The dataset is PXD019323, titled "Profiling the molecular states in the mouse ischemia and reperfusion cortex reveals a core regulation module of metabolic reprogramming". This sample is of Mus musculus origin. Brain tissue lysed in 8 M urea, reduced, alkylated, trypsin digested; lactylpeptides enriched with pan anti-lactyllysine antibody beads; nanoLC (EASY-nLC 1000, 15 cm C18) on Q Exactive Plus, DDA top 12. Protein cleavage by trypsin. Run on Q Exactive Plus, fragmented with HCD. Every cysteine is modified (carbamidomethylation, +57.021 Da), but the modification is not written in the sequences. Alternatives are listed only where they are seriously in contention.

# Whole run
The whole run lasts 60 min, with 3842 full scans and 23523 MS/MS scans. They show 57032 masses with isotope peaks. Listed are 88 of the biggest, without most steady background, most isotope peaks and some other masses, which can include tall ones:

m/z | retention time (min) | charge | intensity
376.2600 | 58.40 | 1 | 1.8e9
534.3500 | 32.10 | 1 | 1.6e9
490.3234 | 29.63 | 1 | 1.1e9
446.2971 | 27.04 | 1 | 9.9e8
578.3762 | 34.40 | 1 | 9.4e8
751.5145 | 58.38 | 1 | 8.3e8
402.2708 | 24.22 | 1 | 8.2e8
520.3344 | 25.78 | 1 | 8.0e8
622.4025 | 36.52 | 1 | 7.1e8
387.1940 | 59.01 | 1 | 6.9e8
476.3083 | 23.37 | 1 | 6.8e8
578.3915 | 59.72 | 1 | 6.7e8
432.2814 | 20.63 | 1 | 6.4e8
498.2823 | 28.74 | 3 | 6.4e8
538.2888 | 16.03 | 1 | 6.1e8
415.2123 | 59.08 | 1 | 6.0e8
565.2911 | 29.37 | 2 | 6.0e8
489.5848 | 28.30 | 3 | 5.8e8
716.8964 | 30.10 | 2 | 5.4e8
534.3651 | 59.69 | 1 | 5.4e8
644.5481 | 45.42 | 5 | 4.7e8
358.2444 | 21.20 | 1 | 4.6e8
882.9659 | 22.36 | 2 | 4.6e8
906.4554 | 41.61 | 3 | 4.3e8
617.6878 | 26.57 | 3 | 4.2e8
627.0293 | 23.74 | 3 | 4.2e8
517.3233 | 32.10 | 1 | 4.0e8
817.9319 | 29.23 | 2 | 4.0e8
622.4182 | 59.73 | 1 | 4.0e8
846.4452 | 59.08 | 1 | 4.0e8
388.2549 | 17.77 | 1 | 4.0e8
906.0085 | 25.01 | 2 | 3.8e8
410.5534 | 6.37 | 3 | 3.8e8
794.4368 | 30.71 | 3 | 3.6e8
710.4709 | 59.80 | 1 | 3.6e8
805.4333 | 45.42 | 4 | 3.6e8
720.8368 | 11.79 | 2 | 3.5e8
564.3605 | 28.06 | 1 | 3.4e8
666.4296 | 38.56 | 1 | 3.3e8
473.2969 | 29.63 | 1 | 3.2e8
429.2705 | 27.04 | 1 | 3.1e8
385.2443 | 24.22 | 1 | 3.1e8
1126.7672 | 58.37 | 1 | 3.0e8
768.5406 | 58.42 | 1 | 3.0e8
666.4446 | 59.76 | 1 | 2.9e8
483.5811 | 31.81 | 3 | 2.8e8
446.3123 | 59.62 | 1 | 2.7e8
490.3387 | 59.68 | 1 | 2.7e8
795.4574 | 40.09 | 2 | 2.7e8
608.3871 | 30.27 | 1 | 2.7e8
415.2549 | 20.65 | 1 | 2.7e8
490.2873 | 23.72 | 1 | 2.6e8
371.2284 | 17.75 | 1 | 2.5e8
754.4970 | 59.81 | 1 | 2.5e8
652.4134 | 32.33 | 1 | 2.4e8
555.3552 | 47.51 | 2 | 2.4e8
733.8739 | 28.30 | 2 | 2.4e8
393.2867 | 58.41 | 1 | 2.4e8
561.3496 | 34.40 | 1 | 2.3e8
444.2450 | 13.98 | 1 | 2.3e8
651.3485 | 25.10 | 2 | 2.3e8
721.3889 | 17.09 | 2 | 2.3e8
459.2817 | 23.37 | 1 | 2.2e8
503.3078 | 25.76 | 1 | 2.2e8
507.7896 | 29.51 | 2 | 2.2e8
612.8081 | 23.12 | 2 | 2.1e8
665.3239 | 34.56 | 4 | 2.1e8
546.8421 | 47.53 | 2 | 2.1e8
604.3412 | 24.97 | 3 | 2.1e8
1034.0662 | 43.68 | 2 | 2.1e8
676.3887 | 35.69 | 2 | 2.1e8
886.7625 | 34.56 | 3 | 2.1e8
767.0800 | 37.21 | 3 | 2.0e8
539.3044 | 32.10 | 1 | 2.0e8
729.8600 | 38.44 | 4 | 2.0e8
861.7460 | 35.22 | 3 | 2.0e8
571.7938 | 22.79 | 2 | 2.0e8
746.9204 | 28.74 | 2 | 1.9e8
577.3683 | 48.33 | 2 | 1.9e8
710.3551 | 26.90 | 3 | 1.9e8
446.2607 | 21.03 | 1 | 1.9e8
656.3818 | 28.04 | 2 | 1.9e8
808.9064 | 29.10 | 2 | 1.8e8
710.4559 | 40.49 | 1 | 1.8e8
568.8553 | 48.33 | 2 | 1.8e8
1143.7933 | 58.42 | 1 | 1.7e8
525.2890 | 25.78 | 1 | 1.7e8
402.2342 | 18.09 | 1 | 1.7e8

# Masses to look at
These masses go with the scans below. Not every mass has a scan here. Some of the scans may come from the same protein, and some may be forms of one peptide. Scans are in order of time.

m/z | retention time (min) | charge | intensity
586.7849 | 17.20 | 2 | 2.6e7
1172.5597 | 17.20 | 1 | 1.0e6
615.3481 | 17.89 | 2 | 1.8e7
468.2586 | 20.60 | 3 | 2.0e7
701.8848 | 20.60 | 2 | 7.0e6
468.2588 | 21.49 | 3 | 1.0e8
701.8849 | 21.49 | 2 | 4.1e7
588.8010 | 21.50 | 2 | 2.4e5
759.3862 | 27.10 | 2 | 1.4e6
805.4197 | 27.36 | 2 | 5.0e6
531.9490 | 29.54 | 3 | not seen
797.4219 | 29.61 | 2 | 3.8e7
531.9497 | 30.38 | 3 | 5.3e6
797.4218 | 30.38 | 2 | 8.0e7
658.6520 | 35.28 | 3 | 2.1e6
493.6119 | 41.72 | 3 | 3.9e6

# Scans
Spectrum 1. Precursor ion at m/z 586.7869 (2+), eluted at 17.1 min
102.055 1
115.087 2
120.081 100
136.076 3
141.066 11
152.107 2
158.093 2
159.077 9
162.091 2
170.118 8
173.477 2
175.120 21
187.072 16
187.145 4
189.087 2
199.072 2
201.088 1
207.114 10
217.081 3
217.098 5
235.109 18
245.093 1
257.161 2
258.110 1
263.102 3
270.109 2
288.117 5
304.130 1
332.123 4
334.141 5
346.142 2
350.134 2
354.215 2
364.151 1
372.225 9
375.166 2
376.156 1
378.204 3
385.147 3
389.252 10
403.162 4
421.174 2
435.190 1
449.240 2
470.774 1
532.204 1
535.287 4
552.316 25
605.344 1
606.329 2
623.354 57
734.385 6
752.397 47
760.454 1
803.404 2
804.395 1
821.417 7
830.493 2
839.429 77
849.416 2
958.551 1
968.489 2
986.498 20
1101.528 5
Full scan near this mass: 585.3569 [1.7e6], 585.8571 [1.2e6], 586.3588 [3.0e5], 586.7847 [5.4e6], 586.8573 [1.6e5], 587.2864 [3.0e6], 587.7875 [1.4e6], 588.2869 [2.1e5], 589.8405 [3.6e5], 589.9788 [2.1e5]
Assignment: ADFSEAYK[hydroxyisobutyryl]R, 90%
Identified fragments:
102.055: E immonium
120.081: F immonium
136.076: Y immonium
158.093: y1-17
159.077: a2
175.120: y1
187.072: b2
189.087: internal SE-28
199.072: internal SE-18
201.088: internal EA
207.114: internal FS-28
217.081: internal SE
217.098: internal FS-18
235.109: internal FS
263.102: internal DF
332.123: internal DFS-18
334.141: b3
346.142: internal FSE-18
350.134: internal DFS
364.151: internal FSE
372.225: y2-17
378.204: internal YK[hydroxyisobutyryl]
389.252: y2
403.162: b4-18
421.174: b4
435.190: internal FSEA
449.240: internal AYK[hydroxyisobutyryl]
532.204: b5-18
535.287: y3-17
552.316: y3
605.344: y4-18
606.329: y4-17
623.354: y4
734.385: y5-18
752.397: y5
821.417: y6-18
839.429: y6
968.489: y7-18
986.498: y7
1101.528: y8

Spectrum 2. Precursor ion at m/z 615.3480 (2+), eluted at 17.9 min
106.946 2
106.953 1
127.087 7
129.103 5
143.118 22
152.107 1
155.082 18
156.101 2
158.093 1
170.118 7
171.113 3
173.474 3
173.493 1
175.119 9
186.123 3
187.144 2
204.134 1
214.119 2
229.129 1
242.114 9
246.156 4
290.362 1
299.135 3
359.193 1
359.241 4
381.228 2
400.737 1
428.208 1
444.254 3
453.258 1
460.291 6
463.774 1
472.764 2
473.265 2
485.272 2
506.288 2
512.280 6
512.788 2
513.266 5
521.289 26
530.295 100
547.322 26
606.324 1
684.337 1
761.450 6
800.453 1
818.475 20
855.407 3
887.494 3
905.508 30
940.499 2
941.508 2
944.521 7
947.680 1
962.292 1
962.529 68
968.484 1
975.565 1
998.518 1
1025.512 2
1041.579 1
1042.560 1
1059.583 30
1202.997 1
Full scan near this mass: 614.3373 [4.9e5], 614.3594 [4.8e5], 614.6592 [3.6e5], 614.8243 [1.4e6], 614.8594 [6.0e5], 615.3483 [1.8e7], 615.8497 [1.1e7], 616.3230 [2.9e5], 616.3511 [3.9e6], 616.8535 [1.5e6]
Assignment: GLPGSGK[hydroxyisobutyryl]STLAR, 90%
Identified fragments:
127.087: internal PG-28
143.118: a2
155.082: internal PG
158.093: y1-17
171.113: b2
175.119: y1
229.129: y2-17
242.114: internal PGS
246.156: y2
299.135: internal PGSG
359.193: internal SGK[hydroxyisobutyryl]
359.241: y3
381.228: y6(2+)
400.737: y7-18(2+)
444.254: y8-18(2+)
453.258: y8(2+)
460.291: y4
472.764: y9-18(2+)
473.265: y9-18(2+) 13C
513.266: internal PGSGK[hydroxyisobutyryl]
521.289: y10-18(2+)
530.295: y10(2+)
547.322: y5
761.450: y6
818.475: y7
887.494: y8-18
905.508: y8
944.521: y9-18
962.529: y9
1041.579: y10-18
1042.560: y10-17
1059.583: y10

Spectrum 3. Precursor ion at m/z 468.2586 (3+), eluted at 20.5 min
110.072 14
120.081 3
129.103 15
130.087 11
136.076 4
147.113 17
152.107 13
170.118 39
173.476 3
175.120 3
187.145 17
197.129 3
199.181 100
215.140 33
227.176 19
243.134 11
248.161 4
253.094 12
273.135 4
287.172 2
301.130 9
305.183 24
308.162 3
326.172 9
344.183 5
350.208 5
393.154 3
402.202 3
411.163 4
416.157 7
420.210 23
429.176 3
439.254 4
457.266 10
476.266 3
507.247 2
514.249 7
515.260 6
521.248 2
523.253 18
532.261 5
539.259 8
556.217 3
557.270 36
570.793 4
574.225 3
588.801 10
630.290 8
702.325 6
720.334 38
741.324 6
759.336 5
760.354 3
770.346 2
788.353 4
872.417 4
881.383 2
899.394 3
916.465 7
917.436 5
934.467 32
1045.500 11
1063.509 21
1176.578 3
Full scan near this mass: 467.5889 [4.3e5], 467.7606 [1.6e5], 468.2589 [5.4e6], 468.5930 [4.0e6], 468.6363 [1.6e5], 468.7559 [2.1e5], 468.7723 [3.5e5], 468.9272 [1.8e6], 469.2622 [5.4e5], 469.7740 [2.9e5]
Assignment: LILEK[hydroxyisobutyryl]YHDGTK, 90%
Identified fragments:
110.072: H immonium
129.103: y1-18
130.087: y1-17
136.076: Y immonium
147.113: y1
199.181: a2
215.140: internal LE-28
227.176: b2
243.134: internal LE
248.161: y2
253.094: internal HD
273.135: internal YH-28
287.172: y3-18
301.130: internal YH
305.183: y3
326.172: internal EK[hydroxyisobutyryl]-18
344.183: internal EK[hydroxyisobutyryl]
402.202: y4-18
411.163: internal HDGT
416.157: internal YHD
420.210: y4
439.254: internal LEK[hydroxyisobutyryl]-18
457.266: internal LEK[hydroxyisobutyryl]
507.247: internal EK[hydroxyisobutyryl]Y
515.260: internal K[hydroxyisobutyryl]YH
523.253: y8-18(2+)
532.261: y8(2+)
539.259: y5-18
557.270: y5
588.801: y9(2+)
630.290: internal K[hydroxyisobutyryl]YHD
702.325: y6-18
720.334: y6
917.436: y7-17
934.467: y7
1045.500: y8-18
1063.509: y8

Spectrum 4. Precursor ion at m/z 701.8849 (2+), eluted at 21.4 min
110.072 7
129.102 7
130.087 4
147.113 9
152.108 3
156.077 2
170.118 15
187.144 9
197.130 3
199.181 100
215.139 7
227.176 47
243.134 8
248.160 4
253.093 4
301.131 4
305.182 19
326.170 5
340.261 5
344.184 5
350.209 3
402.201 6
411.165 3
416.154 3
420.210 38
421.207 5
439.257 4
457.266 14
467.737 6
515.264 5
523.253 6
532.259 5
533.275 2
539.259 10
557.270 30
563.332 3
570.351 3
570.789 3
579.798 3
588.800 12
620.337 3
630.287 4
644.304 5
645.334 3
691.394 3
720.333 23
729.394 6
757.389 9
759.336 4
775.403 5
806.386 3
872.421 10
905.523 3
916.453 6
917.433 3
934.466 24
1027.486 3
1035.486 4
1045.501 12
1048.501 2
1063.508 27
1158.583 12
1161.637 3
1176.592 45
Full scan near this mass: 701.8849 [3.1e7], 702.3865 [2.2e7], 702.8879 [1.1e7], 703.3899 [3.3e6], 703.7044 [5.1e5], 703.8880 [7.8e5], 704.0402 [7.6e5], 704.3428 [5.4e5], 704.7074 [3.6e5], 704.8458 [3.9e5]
Same neutral mass as scan 3, in a different charge state. The peaks in common include scan 3's y3, y4, y5, y6, y7, y8, y8(2+) and y9(2+).
Assignment: LILEK[hydroxyisobutyryl]YHDGTK, 90%
Identified fragments:
110.072: H immonium
129.102: y1-18
130.087: y1-17
147.113: y1
199.181: a2
215.139: internal LE-28
227.176: b2
243.134: internal LE
248.160: y2
253.093: internal HD
301.131: internal YH
305.182: y3
326.170: internal EK[hydroxyisobutyryl]-18
340.261: b3
344.184: internal EK[hydroxyisobutyryl]
402.201: y4-18
411.165: internal HDGT
420.210: y4
439.257: internal LEK[hydroxyisobutyryl]-18
457.266: internal LEK[hydroxyisobutyryl]
467.737: y7(2+)
515.264: internal K[hydroxyisobutyryl]YH
523.253: y8-18(2+)
532.259: y8(2+)
539.259: y5-18
557.270: y5
570.351: internal ILEK[hydroxyisobutyryl]
579.798: y9-18(2+)
588.800: y9(2+)
630.287: internal K[hydroxyisobutyryl]YHD
644.304: internal EK[hydroxyisobutyryl]YH
720.333: y6
916.453: y7-18
917.433: y7-17
934.466: y7
1045.501: y8-18
1063.508: y8
1158.583: y9-18
1176.592: y9

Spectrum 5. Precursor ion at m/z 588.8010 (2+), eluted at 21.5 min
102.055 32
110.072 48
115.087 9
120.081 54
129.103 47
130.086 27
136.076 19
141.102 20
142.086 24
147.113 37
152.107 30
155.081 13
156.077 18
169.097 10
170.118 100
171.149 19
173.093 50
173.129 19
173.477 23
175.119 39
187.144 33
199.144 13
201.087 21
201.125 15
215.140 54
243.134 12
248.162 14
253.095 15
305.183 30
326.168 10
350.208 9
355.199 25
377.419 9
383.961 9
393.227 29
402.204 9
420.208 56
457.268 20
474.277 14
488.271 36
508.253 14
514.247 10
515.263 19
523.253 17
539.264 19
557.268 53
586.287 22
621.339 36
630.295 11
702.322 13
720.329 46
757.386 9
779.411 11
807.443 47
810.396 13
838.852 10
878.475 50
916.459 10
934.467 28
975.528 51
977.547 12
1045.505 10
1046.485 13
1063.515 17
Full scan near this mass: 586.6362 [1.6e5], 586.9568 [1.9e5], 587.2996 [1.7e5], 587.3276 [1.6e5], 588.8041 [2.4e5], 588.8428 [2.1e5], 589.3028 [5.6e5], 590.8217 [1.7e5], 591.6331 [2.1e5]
Compared with scan 3, the neutral mass is about 226.17 Da lighter. The peaks in common include scan 3's y1, y2, y3, y4, y5, y6, y7 and y8.
Assignment: LEK[hydroxyisobutyryl]YHDGTK, 90%
Identified fragments:
102.055: E immonium
110.072: H immonium
129.103: y1-18
130.086: y1-17
136.076: Y immonium
147.113: y1
215.140: a2
243.134: b2
248.162: y2
305.183: y3
402.204: y4-18
420.208: y4
457.268: b3
515.263: internal K[hydroxyisobutyryl]YH
523.253: y8-18(2+)
539.264: y5-18
557.268: y5
702.322: y6-18
720.329: y6
757.386: b5
916.459: y7-18
934.467: y7
1045.505: y8-18
1046.485: y8-17
1063.515: y8

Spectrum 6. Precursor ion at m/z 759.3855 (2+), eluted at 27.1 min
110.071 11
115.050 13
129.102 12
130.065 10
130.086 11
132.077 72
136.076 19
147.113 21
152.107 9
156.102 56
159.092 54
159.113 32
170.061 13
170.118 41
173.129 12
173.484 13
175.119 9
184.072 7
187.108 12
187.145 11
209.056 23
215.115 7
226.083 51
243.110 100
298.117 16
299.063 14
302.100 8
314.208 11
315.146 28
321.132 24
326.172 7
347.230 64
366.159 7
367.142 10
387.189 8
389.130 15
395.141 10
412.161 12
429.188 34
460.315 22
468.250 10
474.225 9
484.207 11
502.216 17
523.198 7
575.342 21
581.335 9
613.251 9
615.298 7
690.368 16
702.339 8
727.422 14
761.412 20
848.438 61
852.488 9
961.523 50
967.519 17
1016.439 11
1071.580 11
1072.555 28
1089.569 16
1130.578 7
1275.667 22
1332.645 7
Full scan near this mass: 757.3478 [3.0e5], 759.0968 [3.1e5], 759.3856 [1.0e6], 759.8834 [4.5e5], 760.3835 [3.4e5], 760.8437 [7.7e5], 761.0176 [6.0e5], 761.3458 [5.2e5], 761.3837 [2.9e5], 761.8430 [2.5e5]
Assignment: NQWQLSADDLK[Lactyl]K, 90%
Identified fragments:
129.102: y1-18
130.086: y1-17
147.113: y1
159.092: W immonium
215.115: a2
226.083: b2-17
243.110: b2
302.100: internal ADD
314.208: internal LK[Lactyl]
315.146: internal QW
347.230: y2
387.189: internal LSAD
389.130: internal SADD
412.161: b3-17
429.188: b3
460.315: y3
575.342: y4
690.368: y5
761.412: y6
848.438: y7
961.523: y8
1071.580: y9-18
1072.555: y9-17
1275.667: y10

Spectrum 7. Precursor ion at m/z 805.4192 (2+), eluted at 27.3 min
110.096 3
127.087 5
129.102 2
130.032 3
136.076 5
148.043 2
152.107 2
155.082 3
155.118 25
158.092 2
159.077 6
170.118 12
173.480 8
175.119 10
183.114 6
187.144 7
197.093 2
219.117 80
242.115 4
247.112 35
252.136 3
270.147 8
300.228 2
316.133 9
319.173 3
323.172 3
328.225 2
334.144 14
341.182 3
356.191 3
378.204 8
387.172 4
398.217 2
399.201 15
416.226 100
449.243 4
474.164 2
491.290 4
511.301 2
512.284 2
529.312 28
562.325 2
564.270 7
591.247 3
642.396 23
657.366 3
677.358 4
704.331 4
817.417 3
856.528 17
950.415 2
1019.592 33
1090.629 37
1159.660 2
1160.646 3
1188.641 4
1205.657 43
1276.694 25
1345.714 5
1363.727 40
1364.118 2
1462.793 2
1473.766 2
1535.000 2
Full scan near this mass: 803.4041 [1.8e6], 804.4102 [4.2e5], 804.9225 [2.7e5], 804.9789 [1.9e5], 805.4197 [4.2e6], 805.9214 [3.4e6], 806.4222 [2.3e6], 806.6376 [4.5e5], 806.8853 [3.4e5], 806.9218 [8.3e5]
Assignment: M[Oxidation]VSADAYK[hydroxyisobutyryl]IIPGSR, 90%
Identified fragments:
127.087: internal PG-28
136.076: Y immonium
155.082: internal PG
158.092: y1-17
159.077: internal SA
175.119: y1
183.114: b2-64
219.117: a2
242.115: internal PGS
247.112: b2
270.147: b3-64
300.228: internal K[hydroxyisobutyryl]I-28
316.133: b3-18
319.173: y3
328.225: internal K[hydroxyisobutyryl]I
334.144: b3
341.182: b4-64
378.204: internal YK[hydroxyisobutyryl]
387.172: b4-18
398.217: y4-18
399.201: y4-17
416.226: y4
449.243: internal AYK[hydroxyisobutyryl]
491.290: internal YK[hydroxyisobutyryl]I
511.301: y5-18
512.284: y5-17
529.312: y5
562.325: internal AYK[hydroxyisobutyryl]I
564.270: internal DAYK[hydroxyisobutyryl]
591.247: b6
642.396: y6
856.528: y7
1019.592: y8
1090.629: y9
1205.657: y10
1276.694: y11
1345.714: y12-18
1363.727: y12
1462.793: y13

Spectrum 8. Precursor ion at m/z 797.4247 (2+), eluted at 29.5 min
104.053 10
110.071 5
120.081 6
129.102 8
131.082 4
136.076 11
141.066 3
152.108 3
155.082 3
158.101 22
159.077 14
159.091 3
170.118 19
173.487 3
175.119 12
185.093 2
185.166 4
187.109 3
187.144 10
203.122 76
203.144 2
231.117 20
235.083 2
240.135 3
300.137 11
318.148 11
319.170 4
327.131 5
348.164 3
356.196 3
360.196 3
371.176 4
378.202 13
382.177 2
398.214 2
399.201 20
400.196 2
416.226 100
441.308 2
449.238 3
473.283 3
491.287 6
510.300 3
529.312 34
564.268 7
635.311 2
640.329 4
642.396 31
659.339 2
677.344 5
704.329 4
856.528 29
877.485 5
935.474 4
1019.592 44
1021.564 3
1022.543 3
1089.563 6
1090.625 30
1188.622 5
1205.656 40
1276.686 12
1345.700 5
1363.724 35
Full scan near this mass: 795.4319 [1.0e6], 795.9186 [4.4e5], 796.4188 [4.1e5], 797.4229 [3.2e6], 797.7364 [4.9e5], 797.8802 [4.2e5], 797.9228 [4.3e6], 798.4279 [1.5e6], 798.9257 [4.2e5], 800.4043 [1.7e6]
Compared with scan 7, this peptide measures about 15.99 Da lighter. Shared peaks include that scan's y5, y6, y7, y8, y9, y10, y11 and y12. Moved by the same mass: that scan's b2 to 231.117, b3 to 318.148.
Assignment: MVSADAYK[hydroxyisobutyryl]IIPGSR, 90%
Identified fragments:
104.053: M immonium
131.082: internal SA-28
136.076: Y immonium
141.066: internal SA-18
155.082: internal PG
159.077: internal SA
175.119: y1
187.109: internal VS
203.122: a2
231.117: b2
300.137: b3-18
318.148: b3
319.170: y3
371.176: b4-18
378.202: internal YK[hydroxyisobutyryl]
398.214: y4-18
399.201: y4-17
416.226: y4
441.308: internal K[hydroxyisobutyryl]II
449.238: internal AYK[hydroxyisobutyryl]
491.287: internal YK[hydroxyisobutyryl]I
510.300: y8(2+)
529.312: y5
564.268: internal DAYK[hydroxyisobutyryl]
642.396: y6
856.528: y7
1019.592: y8
1090.625: y9
1188.622: y10-17
1205.656: y10
1276.686: y11
1345.700: y12-18
1363.724: y12

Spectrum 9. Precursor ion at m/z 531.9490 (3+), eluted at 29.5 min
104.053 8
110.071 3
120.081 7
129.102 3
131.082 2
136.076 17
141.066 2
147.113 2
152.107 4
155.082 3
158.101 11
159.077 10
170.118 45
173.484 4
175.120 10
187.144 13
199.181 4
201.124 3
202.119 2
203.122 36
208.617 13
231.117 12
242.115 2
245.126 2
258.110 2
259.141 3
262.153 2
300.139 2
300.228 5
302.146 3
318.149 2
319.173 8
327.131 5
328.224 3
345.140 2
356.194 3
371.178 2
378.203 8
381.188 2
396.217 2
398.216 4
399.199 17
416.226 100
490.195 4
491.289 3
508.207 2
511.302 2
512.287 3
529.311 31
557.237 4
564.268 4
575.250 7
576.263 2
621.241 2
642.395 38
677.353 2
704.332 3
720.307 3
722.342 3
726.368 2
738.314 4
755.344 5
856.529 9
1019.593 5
The same neutral mass as scan 8, in a different charge state and at about the same time. Recurring here: that scan's b3, y1, y3, y4, y5, y6, y7 and y8.
Assignment: MVSADAYK[hydroxyisobutyryl]IIPGSR, 90%
Identified fragments:
104.053: M immonium
131.082: internal SA-28
136.076: Y immonium
141.066: internal SA-18
155.082: internal PG
159.077: internal SA
175.120: y1
203.122: a2
208.617: y4(2+)
231.117: b2
242.115: internal PGS
245.126: y2-17
258.110: internal ADA
262.153: y2
300.139: b3-18
300.228: internal K[hydroxyisobutyryl]I-28
302.146: y3-17
318.149: b3
319.173: y3
328.224: internal K[hydroxyisobutyryl]I
345.140: internal SADA
371.178: b4-18
378.203: internal YK[hydroxyisobutyryl]
398.216: y4-18
399.199: y4-17
416.226: y4
491.289: internal YK[hydroxyisobutyryl]I
511.302: y5-18
512.287: y5-17
529.311: y5
557.237: b6-18
564.268: internal DAYK[hydroxyisobutyryl]
575.250: b6
642.395: y6
720.307: b7-18
738.314: b7
856.529: y7
1019.593: y8

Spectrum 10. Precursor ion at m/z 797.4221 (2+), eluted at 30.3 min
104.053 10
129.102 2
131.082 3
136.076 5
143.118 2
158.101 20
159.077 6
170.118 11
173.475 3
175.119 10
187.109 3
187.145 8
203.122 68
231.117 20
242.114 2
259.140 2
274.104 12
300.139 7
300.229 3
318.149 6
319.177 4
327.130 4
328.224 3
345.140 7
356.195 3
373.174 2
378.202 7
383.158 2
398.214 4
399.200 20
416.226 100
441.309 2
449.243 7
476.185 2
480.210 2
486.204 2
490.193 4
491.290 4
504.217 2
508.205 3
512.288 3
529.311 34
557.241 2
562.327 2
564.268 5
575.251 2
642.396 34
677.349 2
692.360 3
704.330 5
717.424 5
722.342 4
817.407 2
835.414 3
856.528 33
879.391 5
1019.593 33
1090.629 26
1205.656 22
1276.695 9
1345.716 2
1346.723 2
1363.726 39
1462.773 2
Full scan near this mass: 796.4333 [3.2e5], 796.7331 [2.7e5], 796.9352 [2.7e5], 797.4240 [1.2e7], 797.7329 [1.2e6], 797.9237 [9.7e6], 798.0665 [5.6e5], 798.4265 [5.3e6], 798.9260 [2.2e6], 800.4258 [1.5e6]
Same neutral mass as scan 9, in a different charge state. Recurring here: that scan's b6, y1, y3, y4, y5, y6, y7 and y8.
Assignment: MVSADAYK[hydroxyisobutyryl]IIPGSR, 90%
Identified fragments:
104.053: M immonium
131.082: internal SA-28
136.076: Y immonium
159.077: internal SA
175.119: y1
187.109: internal VS
203.122: a2
231.117: b2
242.114: internal PGS
274.104: internal SAD
300.139: b3-18
300.229: internal K[hydroxyisobutyryl]I-28
318.149: b3
319.177: y3
328.224: internal K[hydroxyisobutyryl]I
345.140: internal SADA
373.174: internal VSAD
378.202: internal YK[hydroxyisobutyryl]
398.214: y4-18
399.200: y4-17
416.226: y4
441.309: internal K[hydroxyisobutyryl]II
449.243: internal AYK[hydroxyisobutyryl]
486.204: b5-18
491.290: internal YK[hydroxyisobutyryl]I
504.217: b5
512.288: y5-17
529.311: y5
557.241: b6-18
562.327: internal AYK[hydroxyisobutyryl]I
564.268: internal DAYK[hydroxyisobutyryl]
575.251: b6
642.396: y6
856.528: y7
1019.593: y8
1090.629: y9
1205.656: y10
1276.695: y11
1345.716: y12-18
1346.723: y12-18 13C
1363.726: y12

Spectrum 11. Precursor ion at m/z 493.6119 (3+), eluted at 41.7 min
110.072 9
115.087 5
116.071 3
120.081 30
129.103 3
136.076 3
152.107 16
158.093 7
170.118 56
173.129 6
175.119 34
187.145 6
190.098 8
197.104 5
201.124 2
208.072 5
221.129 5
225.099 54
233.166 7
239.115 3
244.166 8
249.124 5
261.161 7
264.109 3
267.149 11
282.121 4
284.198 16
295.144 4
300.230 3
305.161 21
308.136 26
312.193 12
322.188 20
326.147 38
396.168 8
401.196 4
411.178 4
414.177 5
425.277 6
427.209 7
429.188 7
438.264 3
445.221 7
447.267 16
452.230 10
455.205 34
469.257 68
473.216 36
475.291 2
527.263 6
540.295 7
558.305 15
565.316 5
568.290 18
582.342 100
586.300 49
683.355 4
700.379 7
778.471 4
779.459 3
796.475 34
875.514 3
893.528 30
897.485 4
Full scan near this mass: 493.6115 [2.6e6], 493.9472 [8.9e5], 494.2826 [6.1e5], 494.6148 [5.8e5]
Assignment: SHTFLPK[hydroxyisobutyryl]LFFR, 90%
Identified fragments:
110.072: H immonium
120.081: F immonium
158.093: y1-17
175.119: y1
197.104: a2
221.129: internal TF-28
225.099: b2
233.166: internal FL-28
239.115: internal HT
249.124: internal TF
261.161: internal FL
267.149: internal FF-28
284.198: internal PK[hydroxyisobutyryl]-28
295.144: internal FF
305.161: y2-17
308.136: b3-18
312.193: internal PK[hydroxyisobutyryl]
322.188: y2
326.147: b3
425.277: internal LPK[hydroxyisobutyryl]
445.221: a4
447.267: y6(2+)
452.230: y3-17
455.205: b4-18
469.257: y3
473.216: b4
475.291: internal K[hydroxyisobutyryl]LF
558.305: a5
565.316: y4-17
568.290: b5-18
582.342: y4
586.300: b5
683.355: b6
796.475: y5
893.528: y6
897.485: b7

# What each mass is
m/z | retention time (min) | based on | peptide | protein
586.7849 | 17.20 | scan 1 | ADFSEAYK[hydroxyisobutyryl]R | Cnp
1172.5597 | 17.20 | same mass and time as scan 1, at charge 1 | ADFSEAYK[hydroxyisobutyryl]R | Cnp
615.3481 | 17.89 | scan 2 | GLPGSGK[hydroxyisobutyryl]STLAR | Cnp
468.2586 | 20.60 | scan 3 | LILEK[hydroxyisobutyryl]YHDGTK | Cnp
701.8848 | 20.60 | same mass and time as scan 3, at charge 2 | LILEK[hydroxyisobutyryl]YHDGTK | Cnp
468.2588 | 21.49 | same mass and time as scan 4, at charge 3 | LILEK[hydroxyisobutyryl]YHDGTK | Cnp
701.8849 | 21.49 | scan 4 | LILEK[hydroxyisobutyryl]YHDGTK | Cnp
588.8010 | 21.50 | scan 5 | LEK[hydroxyisobutyryl]YHDGTK | Cnp
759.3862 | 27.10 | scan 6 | NQWQLSADDLK[Lactyl]K | Cnp
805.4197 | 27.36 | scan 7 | M[Oxidation]VSADAYK[hydroxyisobutyryl]IIPGSR | Cnp
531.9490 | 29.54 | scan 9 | MVSADAYK[hydroxyisobutyryl]IIPGSR | Cnp
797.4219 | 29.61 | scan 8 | MVSADAYK[hydroxyisobutyryl]IIPGSR | Cnp
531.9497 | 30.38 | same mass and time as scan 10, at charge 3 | MVSADAYK[hydroxyisobutyryl]IIPGSR | Cnp
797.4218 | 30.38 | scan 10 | MVSADAYK[hydroxyisobutyryl]IIPGSR | Cnp
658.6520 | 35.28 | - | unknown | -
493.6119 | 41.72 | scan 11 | SHTFLPK[hydroxyisobutyryl]LFFR | Cnp

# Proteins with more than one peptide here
- Scans 1, 2, 3, 4, 5, 6, 7, 8, 9, 10 and 11: 7 peptides of 2',3'-cyclic-nucleotide 3'-phosphodiesterase (Cnp, P16330). These scans cover residues 9-19, 57-102 and 164-175 of its 420 residues.